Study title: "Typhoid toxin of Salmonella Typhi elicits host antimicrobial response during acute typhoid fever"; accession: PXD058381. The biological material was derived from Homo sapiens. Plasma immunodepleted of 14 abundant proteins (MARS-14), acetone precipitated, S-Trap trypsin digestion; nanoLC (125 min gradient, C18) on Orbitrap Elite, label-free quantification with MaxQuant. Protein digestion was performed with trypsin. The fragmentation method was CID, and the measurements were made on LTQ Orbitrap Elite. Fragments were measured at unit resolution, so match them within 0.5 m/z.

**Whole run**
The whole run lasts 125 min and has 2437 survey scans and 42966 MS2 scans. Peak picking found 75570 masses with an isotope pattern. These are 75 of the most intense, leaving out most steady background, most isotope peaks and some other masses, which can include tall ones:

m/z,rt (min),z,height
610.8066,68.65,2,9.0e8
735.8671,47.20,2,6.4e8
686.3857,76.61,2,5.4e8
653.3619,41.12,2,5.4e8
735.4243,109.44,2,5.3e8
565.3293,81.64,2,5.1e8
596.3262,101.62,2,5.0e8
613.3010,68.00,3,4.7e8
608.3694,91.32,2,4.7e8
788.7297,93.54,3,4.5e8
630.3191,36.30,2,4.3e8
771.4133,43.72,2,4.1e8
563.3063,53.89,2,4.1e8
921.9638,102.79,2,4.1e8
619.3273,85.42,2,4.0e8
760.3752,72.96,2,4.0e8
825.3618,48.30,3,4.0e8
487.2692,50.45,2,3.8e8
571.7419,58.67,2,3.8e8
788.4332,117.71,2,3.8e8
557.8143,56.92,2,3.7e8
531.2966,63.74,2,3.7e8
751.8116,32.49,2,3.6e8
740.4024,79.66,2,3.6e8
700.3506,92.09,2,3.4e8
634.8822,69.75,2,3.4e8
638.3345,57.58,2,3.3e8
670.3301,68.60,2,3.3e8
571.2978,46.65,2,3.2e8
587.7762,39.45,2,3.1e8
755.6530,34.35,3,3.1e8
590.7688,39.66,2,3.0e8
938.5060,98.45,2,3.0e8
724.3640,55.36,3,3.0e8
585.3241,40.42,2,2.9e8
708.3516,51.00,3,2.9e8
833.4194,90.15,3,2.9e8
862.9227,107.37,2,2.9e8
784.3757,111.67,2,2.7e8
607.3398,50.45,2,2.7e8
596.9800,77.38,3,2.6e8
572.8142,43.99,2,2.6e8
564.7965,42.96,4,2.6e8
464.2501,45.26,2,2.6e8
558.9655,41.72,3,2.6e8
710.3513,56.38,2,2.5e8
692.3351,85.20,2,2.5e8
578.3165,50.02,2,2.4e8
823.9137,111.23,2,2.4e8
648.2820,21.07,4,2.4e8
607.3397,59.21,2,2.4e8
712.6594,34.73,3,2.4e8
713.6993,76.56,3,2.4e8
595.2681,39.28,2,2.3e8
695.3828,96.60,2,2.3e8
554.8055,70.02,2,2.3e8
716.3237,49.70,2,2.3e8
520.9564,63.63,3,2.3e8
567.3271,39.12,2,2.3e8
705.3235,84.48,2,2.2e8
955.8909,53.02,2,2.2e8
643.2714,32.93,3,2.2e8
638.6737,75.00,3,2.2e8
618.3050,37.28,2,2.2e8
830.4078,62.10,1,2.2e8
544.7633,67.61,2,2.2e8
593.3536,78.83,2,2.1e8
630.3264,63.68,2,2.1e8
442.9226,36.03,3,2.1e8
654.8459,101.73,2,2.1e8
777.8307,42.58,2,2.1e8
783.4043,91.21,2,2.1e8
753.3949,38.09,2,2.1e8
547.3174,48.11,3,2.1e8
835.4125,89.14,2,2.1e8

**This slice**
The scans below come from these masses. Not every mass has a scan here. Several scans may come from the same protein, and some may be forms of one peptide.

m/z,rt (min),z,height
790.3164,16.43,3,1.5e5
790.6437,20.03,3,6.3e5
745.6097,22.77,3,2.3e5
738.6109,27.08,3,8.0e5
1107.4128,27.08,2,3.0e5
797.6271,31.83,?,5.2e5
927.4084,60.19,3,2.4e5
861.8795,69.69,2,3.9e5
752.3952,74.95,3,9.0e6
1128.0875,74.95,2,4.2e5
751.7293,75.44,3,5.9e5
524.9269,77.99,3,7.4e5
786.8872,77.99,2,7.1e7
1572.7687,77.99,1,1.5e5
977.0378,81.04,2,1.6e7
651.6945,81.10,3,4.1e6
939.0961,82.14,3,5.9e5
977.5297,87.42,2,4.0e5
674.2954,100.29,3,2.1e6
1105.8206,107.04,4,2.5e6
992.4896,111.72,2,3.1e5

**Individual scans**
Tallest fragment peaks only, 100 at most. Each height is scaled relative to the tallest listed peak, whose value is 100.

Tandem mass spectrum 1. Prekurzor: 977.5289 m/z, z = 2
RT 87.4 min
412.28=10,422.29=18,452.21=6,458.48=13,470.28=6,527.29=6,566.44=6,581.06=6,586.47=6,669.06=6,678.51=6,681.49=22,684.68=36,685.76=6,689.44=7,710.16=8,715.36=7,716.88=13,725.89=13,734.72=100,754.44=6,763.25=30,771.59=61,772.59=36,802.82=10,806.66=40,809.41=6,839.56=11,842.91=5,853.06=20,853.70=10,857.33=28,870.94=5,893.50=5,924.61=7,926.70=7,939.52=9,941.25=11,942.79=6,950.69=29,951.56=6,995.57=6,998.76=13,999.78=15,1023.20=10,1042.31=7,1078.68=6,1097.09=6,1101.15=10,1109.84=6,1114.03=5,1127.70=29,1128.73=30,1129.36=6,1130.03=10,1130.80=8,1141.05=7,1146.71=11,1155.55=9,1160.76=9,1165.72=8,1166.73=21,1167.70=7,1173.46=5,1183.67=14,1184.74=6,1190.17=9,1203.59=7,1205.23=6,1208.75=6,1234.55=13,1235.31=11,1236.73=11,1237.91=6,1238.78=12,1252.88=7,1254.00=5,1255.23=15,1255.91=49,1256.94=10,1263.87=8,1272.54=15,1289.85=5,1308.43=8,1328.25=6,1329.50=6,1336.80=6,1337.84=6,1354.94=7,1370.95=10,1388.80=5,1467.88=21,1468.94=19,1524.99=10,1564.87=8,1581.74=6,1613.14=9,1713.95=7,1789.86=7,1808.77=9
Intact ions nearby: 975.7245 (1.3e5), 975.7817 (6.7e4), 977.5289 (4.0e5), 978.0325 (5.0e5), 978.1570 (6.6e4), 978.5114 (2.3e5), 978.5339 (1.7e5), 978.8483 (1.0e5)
Match: QLTSGPN[+0.9840]QEQVSPLTLLK, 0.85; else QLTSGPNQ[+0.9840]EQVSPLTLLK, 0.10
Fragment annotation for the first candidate: b4-H2O+ at 412.28, b5-NH3+ at 470.28, b6-H2O+ at 566.44, b7-H2O+ at 681.49, y6+ at 684.68, y6+ iso1 at 685.76, y13++ at 734.72, y14++ at 763.25, y7+ at 771.59, y7+ iso1 at 772.59, y15++ at 806.66, b8-H2O+ at 809.41, y8-NH3+ at 853.70, y16++ at 857.33, b9-NH3+ at 939.52, y9+ at 998.76, y10-H2O+ at 1109.84, y10+ at 1127.70, b11-H2O+ at 1165.72, b11-NH3+ at 1166.73, b11-NH3+ iso1 at 1167.70, b11+ at 1183.67, b11+ iso1 at 1184.74, y11-NH3+ at 1238.78, y11+ at 1255.91, y11+ iso1 at 1256.94, y12+ at 1370.95, y13+ at 1467.88, y13+ iso1 at 1468.94, y14+ at 1524.99, b15-NH3+ at 1564.87, b15+ at 1581.74

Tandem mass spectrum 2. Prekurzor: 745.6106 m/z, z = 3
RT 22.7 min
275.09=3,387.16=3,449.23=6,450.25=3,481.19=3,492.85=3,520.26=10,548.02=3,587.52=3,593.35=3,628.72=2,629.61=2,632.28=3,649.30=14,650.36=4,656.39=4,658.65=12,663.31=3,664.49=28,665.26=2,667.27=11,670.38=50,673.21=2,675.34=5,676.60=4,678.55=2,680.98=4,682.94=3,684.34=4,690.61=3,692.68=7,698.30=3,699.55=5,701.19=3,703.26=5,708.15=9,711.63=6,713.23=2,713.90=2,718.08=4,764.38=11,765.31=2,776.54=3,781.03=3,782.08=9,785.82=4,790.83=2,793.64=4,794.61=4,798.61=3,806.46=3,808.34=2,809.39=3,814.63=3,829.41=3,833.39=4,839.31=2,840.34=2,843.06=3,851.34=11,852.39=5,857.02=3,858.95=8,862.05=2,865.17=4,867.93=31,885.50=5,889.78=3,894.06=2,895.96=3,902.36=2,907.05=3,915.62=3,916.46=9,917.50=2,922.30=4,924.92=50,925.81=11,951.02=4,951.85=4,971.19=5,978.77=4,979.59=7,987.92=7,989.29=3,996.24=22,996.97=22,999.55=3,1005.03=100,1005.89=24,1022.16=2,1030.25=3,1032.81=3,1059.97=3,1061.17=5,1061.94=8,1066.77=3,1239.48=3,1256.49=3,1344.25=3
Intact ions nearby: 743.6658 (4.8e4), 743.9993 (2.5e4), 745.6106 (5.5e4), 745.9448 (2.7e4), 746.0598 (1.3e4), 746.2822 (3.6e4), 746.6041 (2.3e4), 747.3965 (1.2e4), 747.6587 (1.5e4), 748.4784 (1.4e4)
Match: unassigned

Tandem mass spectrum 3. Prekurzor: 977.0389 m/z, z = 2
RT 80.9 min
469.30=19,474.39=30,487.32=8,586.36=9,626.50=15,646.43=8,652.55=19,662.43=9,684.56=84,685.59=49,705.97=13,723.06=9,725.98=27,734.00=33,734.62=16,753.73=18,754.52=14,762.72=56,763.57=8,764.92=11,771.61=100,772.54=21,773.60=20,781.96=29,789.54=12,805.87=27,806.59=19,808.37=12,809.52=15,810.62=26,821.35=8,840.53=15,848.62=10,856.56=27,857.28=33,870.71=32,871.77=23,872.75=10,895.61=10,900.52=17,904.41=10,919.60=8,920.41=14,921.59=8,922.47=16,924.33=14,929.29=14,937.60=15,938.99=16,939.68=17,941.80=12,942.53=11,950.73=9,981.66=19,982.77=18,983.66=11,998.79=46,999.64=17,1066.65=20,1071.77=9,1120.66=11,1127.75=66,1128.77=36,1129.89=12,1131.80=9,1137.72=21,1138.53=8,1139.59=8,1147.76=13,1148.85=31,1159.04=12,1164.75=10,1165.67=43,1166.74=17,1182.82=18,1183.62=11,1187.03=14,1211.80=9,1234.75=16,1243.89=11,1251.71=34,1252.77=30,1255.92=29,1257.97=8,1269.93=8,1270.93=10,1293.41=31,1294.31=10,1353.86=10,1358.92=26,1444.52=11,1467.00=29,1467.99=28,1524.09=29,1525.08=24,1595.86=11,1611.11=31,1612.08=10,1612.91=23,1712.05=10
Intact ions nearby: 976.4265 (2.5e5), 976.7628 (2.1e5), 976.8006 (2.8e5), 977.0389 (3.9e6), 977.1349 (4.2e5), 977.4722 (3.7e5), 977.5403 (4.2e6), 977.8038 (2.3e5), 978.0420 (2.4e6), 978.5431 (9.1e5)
Against scan 1, this peptide measures about 0.98 Da lighter. The peaks in common include scan 1's y6+, y7+, y9+, y10+ and y11+.
Match: QLTSGPNQEQVSPLTLLK, 0.99
Fragment annotation: b5-H2O+ at 469.30, y4+ at 474.39, b5+ at 487.32, y6+ at 684.56, y6+ iso1 at 685.59, y13++ at 734.00, y14++ at 762.72, y7+ at 771.61, y7+ iso1 at 772.54, b8-NH3+ at 809.52, y16++ at 856.56, y8+ at 870.71, y8+ iso1 at 871.77, b9-H2O+ at 937.60, y9+ at 998.79, y9+ iso1 at 999.64, b10-NH3+ at 1066.65, y10+ at 1127.75, y10+ iso1 at 1128.77, b11-H2O+ at 1164.75, b11-NH3+ at 1165.67, b11-NH3+ iso1 at 1166.74, b11+ at 1182.82, b12-H2O+ at 1251.71, b12-H2O+ iso1 at 1252.77, y11+ at 1255.92, y13+ at 1467.00, y13+ iso1 at 1467.99, y14+ at 1524.09, y14+ iso1 at 1525.08, y15+ at 1611.11, y15+ iso1 at 1612.08, y16+ at 1712.05

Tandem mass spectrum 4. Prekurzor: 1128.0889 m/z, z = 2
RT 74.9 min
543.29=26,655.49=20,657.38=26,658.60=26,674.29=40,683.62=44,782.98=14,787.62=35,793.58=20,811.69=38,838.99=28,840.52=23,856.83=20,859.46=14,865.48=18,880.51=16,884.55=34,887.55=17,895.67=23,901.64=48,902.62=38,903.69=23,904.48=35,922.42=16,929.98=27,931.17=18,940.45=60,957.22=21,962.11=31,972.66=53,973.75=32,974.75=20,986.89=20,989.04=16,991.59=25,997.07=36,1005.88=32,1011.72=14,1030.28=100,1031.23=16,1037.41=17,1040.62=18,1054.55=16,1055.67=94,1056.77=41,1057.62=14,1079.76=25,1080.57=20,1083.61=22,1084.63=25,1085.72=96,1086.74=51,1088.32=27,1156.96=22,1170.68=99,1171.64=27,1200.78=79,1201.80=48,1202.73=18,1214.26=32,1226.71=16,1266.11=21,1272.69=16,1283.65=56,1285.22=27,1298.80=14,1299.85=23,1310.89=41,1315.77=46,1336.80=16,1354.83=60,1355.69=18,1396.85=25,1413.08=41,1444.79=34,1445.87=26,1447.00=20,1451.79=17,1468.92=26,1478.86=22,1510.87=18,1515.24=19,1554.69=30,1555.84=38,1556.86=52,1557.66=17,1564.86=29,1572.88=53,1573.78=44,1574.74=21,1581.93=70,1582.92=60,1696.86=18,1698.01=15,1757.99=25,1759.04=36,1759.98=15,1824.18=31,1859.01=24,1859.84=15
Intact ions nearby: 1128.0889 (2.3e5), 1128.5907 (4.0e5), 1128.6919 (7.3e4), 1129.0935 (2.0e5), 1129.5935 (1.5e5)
Match: PVSLTGKQEDDLANINQWVK, 0.99
Fragment annotation: a7+ at 655.49, b7+ at 683.62, y6+ at 787.62, b8-H2O+ at 793.58, b8+ at 811.69, y7+ at 901.64, y8+ at 972.66, y8+ iso1 at 973.75, y17++ at 986.89, y18++ at 1030.28, b10+ at 1055.67, b10+ iso1 at 1056.77, y19++ at 1079.76, y9+ at 1085.72, y9+ iso1 at 1086.74, b11+ at 1170.68, b11+ iso1 at 1171.64, y10+ at 1200.78, y10+ iso1 at 1201.80, b12+ at 1283.65, y11-NH3+ at 1298.80, y11+ at 1315.77, b13-H2O+ at 1336.80, b13+ at 1354.83, b13+ iso1 at 1355.69, y12+ at 1444.79, y12+ iso1 at 1445.87, b14-NH3+ at 1451.79, b14+ at 1468.92, b15-NH3+ at 1564.86, y13+ at 1572.88, y13+ iso1 at 1573.78, b15+ at 1581.93, b15+ iso1 at 1582.92, y15+ at 1757.99, y16+ at 1859.01, y16+ iso1 at 1859.84

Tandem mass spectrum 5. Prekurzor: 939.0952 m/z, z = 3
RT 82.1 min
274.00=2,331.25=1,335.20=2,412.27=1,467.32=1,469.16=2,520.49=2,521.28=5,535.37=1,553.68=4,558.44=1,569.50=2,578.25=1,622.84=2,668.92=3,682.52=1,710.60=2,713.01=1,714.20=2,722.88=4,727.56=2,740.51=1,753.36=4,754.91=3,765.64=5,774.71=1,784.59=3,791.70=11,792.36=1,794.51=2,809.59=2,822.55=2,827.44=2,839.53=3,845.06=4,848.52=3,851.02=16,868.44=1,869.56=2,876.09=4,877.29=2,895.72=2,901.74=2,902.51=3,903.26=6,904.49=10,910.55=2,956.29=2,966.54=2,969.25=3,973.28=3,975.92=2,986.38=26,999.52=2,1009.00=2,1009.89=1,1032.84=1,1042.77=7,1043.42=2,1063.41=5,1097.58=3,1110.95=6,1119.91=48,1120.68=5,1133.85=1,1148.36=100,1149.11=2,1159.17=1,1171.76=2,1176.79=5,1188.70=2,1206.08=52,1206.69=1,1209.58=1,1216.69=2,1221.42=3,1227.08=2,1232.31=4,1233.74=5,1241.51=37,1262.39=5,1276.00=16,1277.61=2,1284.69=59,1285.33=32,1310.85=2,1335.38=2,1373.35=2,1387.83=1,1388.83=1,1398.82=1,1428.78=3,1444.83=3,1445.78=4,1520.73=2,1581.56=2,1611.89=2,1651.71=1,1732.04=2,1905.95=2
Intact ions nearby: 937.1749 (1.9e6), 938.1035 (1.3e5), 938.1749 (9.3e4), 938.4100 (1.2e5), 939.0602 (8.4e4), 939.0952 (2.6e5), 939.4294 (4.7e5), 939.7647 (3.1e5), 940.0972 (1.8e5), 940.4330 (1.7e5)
Match: unassigned

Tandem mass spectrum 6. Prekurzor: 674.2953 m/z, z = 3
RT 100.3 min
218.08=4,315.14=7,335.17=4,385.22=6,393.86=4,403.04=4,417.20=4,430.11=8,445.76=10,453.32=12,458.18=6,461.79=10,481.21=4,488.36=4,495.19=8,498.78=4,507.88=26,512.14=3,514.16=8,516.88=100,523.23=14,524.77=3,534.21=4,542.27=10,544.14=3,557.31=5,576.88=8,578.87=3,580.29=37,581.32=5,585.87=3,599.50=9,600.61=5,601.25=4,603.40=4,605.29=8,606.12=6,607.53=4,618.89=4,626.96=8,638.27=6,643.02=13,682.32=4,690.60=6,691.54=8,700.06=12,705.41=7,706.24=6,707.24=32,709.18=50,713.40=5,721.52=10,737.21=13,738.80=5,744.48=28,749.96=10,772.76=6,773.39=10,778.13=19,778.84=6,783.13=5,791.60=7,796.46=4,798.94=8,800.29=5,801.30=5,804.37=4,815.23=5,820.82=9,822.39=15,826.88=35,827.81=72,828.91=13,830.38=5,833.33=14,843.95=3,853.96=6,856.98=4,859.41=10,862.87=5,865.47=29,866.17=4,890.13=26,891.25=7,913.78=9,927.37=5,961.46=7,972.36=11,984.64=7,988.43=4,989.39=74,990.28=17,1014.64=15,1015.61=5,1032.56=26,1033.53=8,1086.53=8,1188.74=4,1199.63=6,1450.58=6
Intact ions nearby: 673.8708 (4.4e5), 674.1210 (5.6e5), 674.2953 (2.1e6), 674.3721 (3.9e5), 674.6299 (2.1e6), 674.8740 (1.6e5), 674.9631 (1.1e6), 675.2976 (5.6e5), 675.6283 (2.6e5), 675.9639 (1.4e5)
Match: no reliable match

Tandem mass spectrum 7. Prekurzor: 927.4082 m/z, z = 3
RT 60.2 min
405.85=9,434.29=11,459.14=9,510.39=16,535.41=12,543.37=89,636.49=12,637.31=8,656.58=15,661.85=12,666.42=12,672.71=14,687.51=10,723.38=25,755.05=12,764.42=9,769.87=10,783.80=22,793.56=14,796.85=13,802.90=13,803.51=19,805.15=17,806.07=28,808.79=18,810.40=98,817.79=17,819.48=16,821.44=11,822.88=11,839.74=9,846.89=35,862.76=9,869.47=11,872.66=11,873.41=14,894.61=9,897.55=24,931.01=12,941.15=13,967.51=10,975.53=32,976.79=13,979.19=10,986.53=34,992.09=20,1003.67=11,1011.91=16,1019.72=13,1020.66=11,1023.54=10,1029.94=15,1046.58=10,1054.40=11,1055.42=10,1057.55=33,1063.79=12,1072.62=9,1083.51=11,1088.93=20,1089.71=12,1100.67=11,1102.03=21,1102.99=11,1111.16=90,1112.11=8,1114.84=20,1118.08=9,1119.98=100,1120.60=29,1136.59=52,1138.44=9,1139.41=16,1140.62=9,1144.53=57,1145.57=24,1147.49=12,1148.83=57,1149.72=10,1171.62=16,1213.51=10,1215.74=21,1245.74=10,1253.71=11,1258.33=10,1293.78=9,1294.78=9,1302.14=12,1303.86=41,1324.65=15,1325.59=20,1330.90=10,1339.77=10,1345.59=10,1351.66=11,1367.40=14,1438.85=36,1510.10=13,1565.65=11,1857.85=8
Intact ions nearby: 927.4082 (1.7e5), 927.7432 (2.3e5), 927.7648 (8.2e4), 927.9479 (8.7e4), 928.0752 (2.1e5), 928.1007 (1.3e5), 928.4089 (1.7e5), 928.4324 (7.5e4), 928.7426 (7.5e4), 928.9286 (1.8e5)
Match: KFGGTIC[+57.0215]SGDIWDQASC[+57.0215]SSSTTC[+57.0215]VR, 0.99
Fragment annotation: y7++ at 405.85, y3+ at 434.29, y4+ at 535.41, y5+ at 636.49, b12++ at 661.85, y6+ at 723.38, b7+ at 764.42, y7+ at 810.40, y14++ at 822.88, b16++ at 862.76, y8+ at 897.55, b10+ at 1023.54, y9+ at 1057.55, y19++ at 1088.93, b11+ at 1136.59, y10+ at 1144.53, b24++ at 1303.86

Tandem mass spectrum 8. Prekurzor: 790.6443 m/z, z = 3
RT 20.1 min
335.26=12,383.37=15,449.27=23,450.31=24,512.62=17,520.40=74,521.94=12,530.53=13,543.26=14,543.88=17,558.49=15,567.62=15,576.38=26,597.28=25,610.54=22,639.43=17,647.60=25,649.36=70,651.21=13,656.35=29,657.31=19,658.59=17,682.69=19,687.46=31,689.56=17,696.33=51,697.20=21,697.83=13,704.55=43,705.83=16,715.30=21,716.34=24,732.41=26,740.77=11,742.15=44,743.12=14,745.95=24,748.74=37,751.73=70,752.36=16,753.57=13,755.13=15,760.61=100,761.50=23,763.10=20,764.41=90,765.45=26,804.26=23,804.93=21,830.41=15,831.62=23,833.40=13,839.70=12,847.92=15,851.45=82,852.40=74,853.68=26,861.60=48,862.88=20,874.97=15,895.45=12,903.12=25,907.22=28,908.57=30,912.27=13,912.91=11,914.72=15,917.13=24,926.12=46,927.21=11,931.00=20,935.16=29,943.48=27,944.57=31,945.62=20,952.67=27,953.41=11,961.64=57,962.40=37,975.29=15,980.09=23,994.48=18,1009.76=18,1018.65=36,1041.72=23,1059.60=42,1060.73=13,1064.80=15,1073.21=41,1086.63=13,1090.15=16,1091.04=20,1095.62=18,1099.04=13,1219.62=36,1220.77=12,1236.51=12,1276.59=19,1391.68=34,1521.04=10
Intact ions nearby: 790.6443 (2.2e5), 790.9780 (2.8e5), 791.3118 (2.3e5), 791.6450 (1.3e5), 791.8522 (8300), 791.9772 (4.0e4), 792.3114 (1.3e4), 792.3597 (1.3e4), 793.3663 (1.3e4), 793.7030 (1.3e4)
Match: RLLC[+57.0215]N[+0.9840]GDNDC[+57.0215]GDQSDEANC[+57.0215]R, 0.95
Fragment annotation: y2+ at 335.26, b3+ at 383.37, y3+ at 449.27, y4+ at 520.40, b9++ at 530.53, y10++ at 576.38, b10++ at 610.54, y5+ at 649.36, y11++ at 656.35, b12-H2O++ or a6+ at 687.46, b12++ at 696.33, b13++ at 760.61, y6+ at 764.41, y6+ iso1 at 765.45, b7+ at 830.41, y7-H2O+ at 833.40, y7+ at 851.45, b15++ at 861.60, y16++ at 914.72, b16-H2O++ at 917.13, b16++ at 926.12, b8+ at 944.57, b8+ iso1 at 945.62, b17-H2O++ at 952.67, b17++ at 961.64, y17++ at 994.48, b18++ at 1018.65, b9+ at 1059.60, b9+ iso1 at 1060.73, b10+ at 1219.62, b10+ iso1 at 1220.77, b11+ at 1276.59, b12+ at 1391.68

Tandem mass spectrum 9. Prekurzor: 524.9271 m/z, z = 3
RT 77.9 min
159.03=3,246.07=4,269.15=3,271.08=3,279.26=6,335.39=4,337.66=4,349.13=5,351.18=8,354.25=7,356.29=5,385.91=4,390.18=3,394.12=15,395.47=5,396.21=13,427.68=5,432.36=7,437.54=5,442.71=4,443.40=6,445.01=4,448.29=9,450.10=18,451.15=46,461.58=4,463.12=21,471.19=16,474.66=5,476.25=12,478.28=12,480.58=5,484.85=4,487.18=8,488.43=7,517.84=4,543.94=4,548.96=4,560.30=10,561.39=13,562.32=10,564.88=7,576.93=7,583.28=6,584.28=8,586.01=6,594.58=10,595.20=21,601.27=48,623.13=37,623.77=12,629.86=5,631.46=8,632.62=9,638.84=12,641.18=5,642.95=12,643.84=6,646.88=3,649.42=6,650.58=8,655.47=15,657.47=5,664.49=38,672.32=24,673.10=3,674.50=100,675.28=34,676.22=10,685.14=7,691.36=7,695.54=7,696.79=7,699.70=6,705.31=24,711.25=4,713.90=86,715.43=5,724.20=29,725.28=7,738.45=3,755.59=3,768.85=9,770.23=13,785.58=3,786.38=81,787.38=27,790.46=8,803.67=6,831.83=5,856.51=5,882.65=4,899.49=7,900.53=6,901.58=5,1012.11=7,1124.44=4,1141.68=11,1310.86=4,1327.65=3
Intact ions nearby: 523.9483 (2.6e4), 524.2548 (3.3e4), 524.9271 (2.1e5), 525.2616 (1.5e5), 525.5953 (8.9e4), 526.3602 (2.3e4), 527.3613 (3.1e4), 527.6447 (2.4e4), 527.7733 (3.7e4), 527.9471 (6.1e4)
Relative to scan 4, the neutral mass is about 682.40 Da lighter. Shifted by that mass: that scan's b12+ to 601.27 (b5+ here), b13+ to 672.32 (b6+ here), b14+ to 786.38 (b7+ here), b15+ to 899.49 (b8+ here).
Match: QEDDLANINQWVK, 0.99
Fragment annotation: immonium W at 159.03, y6++ or b7++ at 394.12, y3+ at 432.36, b8++ at 450.10, y7++ at 451.15, b4-NH3+ at 471.19, y8++ at 487.18, y4+ at 560.30, b5-H2O+ at 583.28, b5-NH3+ at 584.28, b5+ at 601.27, b11-H2O++ at 655.47, b11++ at 664.49, b6+ at 672.32, y5+ at 674.50, b12-H2O++ or b12-NH3++ at 705.31, b12++ at 713.90, b7+ at 786.38, b7+ iso1 at 787.38, b8+ at 899.49, b10+ at 1141.68, b11+ at 1327.65

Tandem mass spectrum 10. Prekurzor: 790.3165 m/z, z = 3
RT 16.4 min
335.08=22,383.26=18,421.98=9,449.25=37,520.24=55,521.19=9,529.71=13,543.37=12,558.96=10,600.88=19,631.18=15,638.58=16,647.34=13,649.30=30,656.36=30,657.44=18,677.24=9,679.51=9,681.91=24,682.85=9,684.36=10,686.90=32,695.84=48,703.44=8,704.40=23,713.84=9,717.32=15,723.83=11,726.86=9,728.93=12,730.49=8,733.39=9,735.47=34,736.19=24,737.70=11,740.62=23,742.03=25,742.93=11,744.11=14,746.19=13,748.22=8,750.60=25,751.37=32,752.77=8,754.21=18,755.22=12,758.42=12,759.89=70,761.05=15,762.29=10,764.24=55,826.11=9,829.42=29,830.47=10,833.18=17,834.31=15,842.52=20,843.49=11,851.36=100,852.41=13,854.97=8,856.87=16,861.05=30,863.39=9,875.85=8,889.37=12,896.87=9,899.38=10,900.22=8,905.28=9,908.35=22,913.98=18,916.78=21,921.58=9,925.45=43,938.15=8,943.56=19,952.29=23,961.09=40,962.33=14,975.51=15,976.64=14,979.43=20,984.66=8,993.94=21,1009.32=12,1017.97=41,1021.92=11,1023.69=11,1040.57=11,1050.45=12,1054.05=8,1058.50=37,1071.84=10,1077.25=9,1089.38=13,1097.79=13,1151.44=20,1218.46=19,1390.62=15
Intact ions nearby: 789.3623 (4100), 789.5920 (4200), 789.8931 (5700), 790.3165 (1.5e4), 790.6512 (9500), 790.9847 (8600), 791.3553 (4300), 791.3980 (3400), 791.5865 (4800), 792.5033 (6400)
Compared with scan 8, the neutral mass is about 0.98 Da lighter. Shared peaks include scan 8's b12++, y2+, y3+, y4+, y5+, y6+, y7+ and y11++.
Match: RLLC[+57.0215]NGDNDC[+57.0215]GDQSDEANC[+57.0215]R, 0.99
Fragment annotation: y2+ at 335.08, b3+ at 383.26, y3+ at 449.25, y4+ at 520.24, y4+ iso1 at 521.19, b9++ at 529.71, b4+ at 543.37, b11++ at 638.58, y5+ at 649.30, y11++ at 656.36, b12-H2O++ at 686.90, b12++ at 695.84, y12++ at 713.84, b13++ at 759.89, y6+ at 764.24, b7+ at 829.42, b7+ iso1 at 830.47, y7+ at 851.36, y7+ iso1 at 852.41, y15++ at 856.87, b15++ at 861.05, y16++ at 913.98, b16++ or b8-H2O+ at 925.45, b8+ at 943.56, b17++ at 961.09, y8+ at 979.43, y17-H2O++ at 984.66, y17++ at 993.94, b18++ at 1017.97, y18++ at 1050.45, b9+ at 1058.50, y10+ at 1151.44, b10+ at 1218.46, b12+ at 1390.62

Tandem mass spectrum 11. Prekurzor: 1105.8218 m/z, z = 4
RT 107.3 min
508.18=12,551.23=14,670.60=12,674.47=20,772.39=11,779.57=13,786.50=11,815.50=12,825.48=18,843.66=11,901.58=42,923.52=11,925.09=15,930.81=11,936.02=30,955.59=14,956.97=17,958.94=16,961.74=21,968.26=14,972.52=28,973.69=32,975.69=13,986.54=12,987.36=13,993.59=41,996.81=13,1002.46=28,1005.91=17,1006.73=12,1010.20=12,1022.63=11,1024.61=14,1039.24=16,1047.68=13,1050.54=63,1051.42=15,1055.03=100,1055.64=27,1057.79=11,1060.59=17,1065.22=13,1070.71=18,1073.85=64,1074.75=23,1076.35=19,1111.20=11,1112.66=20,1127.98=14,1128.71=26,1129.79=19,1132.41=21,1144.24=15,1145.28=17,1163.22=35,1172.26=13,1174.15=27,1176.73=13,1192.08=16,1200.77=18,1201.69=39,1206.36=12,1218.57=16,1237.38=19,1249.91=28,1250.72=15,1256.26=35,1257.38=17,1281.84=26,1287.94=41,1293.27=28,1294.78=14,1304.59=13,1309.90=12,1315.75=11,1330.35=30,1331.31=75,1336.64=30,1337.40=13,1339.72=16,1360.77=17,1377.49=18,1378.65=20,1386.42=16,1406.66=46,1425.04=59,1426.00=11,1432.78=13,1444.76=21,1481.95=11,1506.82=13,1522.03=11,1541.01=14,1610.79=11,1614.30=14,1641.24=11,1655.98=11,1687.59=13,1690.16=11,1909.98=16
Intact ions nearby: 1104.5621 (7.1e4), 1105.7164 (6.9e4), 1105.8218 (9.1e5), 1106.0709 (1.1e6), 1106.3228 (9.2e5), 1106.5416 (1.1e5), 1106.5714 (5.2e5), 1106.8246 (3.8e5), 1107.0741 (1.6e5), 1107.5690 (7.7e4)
Match: GFPIKEDFLEQSEQLFGAKPVSLTGKQEDDLANINQWVK selected as M+1, 0.75; else GFPIKEDFLEQSEQ[+0.9840]LFGAKPVSLTGKQEDDLANINQWVK, 0.05
Fragment annotation for the first candidate: y5+ at 674.47, y7+ at 901.58, y8+ at 972.52, b9+ at 1047.68, b29+++ or b19-H2O++ at 1073.85, y20++ at 1127.98, b21-H2O++ at 1172.26, b10+ at 1176.73, y21++ at 1192.08, y10+ at 1200.77, y23++ at 1256.26, y34+++ at 1293.27, b11+ at 1304.59, y11+ at 1315.75, y25++ at 1386.42, y12+ at 1444.76

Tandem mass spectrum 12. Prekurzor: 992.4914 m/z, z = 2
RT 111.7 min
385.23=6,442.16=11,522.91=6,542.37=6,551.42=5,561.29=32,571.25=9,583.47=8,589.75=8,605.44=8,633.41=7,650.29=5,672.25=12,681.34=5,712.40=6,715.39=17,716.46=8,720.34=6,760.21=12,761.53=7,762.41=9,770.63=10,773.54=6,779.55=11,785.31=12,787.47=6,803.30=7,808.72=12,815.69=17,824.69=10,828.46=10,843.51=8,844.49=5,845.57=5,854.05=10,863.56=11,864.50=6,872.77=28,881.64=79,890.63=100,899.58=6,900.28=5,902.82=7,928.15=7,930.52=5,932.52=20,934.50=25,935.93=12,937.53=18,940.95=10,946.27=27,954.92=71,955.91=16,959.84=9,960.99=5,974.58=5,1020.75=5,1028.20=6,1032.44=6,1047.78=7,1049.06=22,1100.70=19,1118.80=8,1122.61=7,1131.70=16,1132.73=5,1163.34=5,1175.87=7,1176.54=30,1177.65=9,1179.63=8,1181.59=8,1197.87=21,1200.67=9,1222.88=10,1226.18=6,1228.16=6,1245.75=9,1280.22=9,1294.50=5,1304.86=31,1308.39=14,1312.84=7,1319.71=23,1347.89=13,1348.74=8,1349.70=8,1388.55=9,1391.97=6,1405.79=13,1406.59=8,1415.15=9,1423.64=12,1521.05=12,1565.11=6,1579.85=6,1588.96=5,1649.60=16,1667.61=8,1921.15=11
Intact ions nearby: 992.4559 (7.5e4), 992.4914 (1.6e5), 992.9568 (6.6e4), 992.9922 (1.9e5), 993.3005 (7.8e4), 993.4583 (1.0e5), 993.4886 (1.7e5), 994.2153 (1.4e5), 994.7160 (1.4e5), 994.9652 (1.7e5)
Match: GFPIKEDFLEQSEQLFG, 0.99
Fragment annotation: b7-NH3+ at 770.63, b7+ at 787.47, y7+ at 808.72, b15++ or y15-H2O++ at 881.64, y15++ at 890.63, b8+ at 934.50, y8+ at 937.53, b16++ or y16-H2O++ at 954.92, b9+ at 1047.78, b10+ at 1176.54, b10+ iso1 at 1177.65, y10-H2O+ at 1179.63, y10+ at 1197.87, b11+ at 1304.86, y11+ at 1312.84, b12+ at 1391.97, b13+ at 1521.05

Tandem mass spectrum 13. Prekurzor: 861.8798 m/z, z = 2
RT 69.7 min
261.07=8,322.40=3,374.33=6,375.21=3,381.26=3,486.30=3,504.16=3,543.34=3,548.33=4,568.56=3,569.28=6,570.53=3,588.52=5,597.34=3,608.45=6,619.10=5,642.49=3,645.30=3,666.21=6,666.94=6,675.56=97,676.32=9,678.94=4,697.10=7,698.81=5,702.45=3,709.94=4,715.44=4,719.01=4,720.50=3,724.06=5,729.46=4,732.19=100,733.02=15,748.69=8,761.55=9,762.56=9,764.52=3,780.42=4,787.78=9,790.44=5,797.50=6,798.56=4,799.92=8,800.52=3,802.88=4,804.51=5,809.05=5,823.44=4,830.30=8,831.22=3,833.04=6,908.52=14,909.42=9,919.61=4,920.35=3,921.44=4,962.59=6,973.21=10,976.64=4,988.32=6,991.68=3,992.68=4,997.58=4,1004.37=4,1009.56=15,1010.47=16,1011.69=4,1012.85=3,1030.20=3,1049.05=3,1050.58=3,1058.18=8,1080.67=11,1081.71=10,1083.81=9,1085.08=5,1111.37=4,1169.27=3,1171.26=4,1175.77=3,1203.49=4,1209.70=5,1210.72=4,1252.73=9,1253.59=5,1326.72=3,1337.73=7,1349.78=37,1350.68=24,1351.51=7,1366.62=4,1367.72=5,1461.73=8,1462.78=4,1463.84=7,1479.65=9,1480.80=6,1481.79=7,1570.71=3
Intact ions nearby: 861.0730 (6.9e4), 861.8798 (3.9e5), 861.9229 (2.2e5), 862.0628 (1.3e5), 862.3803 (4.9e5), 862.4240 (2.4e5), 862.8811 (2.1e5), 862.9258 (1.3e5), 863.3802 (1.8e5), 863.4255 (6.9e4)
Match: MELPDQYNYGMYAK, 0.98
Fragment annotation: b2+ at 261.07, b3+ at 374.33, y3+ at 381.26, y11++ at 675.56, y6-NH3+ at 715.44, y12++ or y6+ at 732.19, y8+ at 1009.56, y10+ at 1252.73, y10+ iso1 at 1253.59, y11+ at 1349.78, y11+ iso1 at 1350.68

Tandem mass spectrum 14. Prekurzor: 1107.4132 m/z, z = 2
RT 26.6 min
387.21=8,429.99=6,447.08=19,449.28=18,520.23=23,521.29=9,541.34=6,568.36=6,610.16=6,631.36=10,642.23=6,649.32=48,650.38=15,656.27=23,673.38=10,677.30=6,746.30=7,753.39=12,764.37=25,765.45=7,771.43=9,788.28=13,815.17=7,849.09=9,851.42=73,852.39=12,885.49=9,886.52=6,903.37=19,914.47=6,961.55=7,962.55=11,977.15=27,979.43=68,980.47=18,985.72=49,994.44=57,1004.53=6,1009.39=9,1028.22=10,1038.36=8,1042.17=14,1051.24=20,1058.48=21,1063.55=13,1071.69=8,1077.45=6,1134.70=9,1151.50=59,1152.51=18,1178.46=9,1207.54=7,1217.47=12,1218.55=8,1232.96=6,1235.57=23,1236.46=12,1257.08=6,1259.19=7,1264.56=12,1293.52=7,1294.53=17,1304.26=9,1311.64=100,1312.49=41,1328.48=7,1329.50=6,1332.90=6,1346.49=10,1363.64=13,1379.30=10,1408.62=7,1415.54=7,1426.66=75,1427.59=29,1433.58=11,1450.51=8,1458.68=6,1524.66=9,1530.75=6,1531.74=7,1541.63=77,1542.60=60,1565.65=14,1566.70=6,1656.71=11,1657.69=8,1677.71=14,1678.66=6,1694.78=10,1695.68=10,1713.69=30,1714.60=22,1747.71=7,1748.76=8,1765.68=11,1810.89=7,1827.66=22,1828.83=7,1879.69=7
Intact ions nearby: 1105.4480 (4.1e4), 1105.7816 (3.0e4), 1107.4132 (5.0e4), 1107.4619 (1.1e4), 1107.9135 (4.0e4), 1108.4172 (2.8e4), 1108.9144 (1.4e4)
Against scan 8, the neutral mass is about 156.10 Da lighter. Shared peaks include scan 8's y3+, y4+, y5+, y6+, y7+, y16++ and y17++. Moved by the same mass: that scan's b8+ to 788.28 (b7+ here), b9+ to 903.37 (b8+ here), b10+ to 1063.55 (b9+ here), b12+ to 1235.57 (b11+ here).
Match: LLC[+57.0215]NGDN[+0.9840]DC[+57.0215]GDQSDEANC[+57.0215]R, 0.98
Fragment annotation: b3+ at 387.21, y3+ at 449.28, y4+ at 520.23, y4+ iso1 at 521.29, b5-NH3+ at 541.34, y5-H2O+ at 631.36, y5+ at 649.32, y5+ iso1 at 650.38, b6-NH3+ or y11++ at 656.27, b6+ at 673.38, y6-H2O+ at 746.30, y6+ at 764.37, y6+ iso1 at 765.45, b7-NH3+ or y13++ at 771.43, b7+ at 788.28, y7+ at 851.42, y7+ iso1 at 852.39, b8-H2O+ at 885.49, b8+ at 903.37, y16++ at 914.47, y8-H2O+ at 961.55, y8+ at 979.43, y8+ iso1 at 980.47, y17++ at 994.44, y18++ at 1051.24, b9+ at 1063.55, y9-NH3+ at 1077.45, y10+ at 1151.50, y10+ iso1 at 1152.51, a11+ at 1207.54, b11-H2O+ at 1217.47, b11+ at 1235.57, b11+ iso1 at 1236.46, y11-H2O+ at 1293.52, y11-NH3+ at 1294.53, y11+ at 1311.64, y11+ iso1 at 1312.49, b12-NH3+ at 1346.49, b12+ at 1363.64, y12-H2O+ at 1408.62, y12+ at 1426.66, y12+ iso1 at 1427.59, b13-NH3+ at 1433.58, b13+ at 1450.51, y13-NH3+ at 1524.66, y13+ at 1541.63, y13+ iso1 at 1542.60, b14+ at 1565.65, b14+ iso1 at 1566.70, y14+ at 1656.71, y14+ iso1 at 1657.69, b15-NH3+ at 1677.71, b15-NH3+ iso1 at 1678.66, b15+ at 1694.78, y15+ at 1713.69, y15+ iso1 at 1714.60, b16-H2O+ at 1747.71, b16-NH3+ at 1748.76, b16+ at 1765.68, y16+ at 1827.66, y16+ iso1 at 1828.83, b17+ at 1879.69

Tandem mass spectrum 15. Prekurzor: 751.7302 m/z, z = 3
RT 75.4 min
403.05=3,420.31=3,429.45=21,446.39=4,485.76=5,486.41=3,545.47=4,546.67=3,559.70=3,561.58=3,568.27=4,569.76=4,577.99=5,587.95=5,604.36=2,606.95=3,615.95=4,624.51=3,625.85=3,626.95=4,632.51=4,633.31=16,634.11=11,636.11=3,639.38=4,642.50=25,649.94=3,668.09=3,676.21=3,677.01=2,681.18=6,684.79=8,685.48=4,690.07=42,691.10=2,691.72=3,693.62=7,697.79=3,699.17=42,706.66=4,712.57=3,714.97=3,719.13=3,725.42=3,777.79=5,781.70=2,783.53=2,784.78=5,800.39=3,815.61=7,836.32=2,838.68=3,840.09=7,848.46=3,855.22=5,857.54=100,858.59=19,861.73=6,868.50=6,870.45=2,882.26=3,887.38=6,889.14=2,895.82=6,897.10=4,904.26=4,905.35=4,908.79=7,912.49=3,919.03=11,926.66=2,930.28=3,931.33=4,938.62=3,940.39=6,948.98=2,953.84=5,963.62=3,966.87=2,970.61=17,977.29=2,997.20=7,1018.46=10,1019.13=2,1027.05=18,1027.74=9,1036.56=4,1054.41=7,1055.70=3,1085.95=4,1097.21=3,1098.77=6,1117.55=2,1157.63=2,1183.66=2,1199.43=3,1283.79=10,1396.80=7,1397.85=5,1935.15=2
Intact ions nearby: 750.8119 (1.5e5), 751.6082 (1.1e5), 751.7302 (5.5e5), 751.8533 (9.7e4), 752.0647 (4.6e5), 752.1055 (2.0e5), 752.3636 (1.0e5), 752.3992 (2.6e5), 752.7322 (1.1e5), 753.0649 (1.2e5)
Match: AVDLYMLFNSELALVNRER, 0.50
Fragment annotation: y7++ at 429.45, b11-H2O++ at 633.31, b12-H2O++ at 690.07, b6+ at 693.62, b12++ at 699.17, y7+ at 857.54, y7+ iso1 at 858.59, y15-H2O++ at 919.03, y8+ at 970.61, b11+ at 1283.79, b12+ at 1396.80, b12+ iso1 at 1397.85

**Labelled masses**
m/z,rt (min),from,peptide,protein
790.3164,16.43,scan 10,RLLC[+57.0215]NGDNDC[+57.0215]GDQSDEANC[+57.0215]R,C8B
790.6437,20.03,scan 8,RLLC[+57.0215]N[+0.9840]GDNDC[+57.0215]GDQSDEANC[+57.0215]R,C8B
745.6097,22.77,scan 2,unassigned,-
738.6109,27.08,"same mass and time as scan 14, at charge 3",LLC[+57.0215]NGDN[+0.9840]DC[+57.0215]GDQSDEANC[+57.0215]R,C8B
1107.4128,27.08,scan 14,LLC[+57.0215]NGDN[+0.9840]DC[+57.0215]GDQSDEANC[+57.0215]R,C8B
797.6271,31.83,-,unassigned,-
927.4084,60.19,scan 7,KFGGTIC[+57.0215]SGDIWDQASC[+57.0215]SSSTTC[+57.0215]VR,C8A
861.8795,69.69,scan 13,MELPDQYNYGMYAK,C8A
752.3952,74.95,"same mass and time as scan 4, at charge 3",PVSLTGKQEDDLANINQWVK,SERPINF2
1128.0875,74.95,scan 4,PVSLTGKQEDDLANINQWVK,SERPINF2
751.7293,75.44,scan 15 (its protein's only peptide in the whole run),AVDLYMLFNSELALVNRER (only a guess),"DNAH2, if the peptide is right (rests on one peptide)"
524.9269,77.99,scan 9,QEDDLANINQWVK,SERPINF2
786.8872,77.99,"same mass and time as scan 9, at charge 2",QEDDLANINQWVK,SERPINF2
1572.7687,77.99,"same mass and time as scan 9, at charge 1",QEDDLANINQWVK,SERPINF2
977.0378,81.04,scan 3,QLTSGPNQEQVSPLTLLK,SERPINF2
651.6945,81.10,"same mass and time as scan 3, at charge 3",QLTSGPNQEQVSPLTLLK,SERPINF2
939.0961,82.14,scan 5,unassigned,-
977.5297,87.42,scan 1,QLTSGPN[+0.9840]QEQVSPLTLLK (site uncertain),SERPINF2
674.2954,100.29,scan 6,unassigned,-
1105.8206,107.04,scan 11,GFPIKEDFLEQSEQLFGAKPVSLTGKQEDDLANINQWVK selected as M+1 (uncertain),SERPINF2
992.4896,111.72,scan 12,GFPIKEDFLEQSEQLFG,SERPINF2

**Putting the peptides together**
- Scans 1, 3, 4, 9, 11 and 12: 5 peptides of Alpha-2-antiplasmin (SERPINF2, P08697). These scans cover residues 34-51 and 171-209 of its 491 residues.
- Scans 7 and 13: 2 peptides of Complement component C8 alpha chain (C8A, P07357). These scans cover residues 68-92 and 319-332 of its 584 residues.
- Scans 8, 10 and 14: 2 peptides of Complement component C8 beta chain (C8B, P07358). These scans cover residues 137-156 of its 591 residues.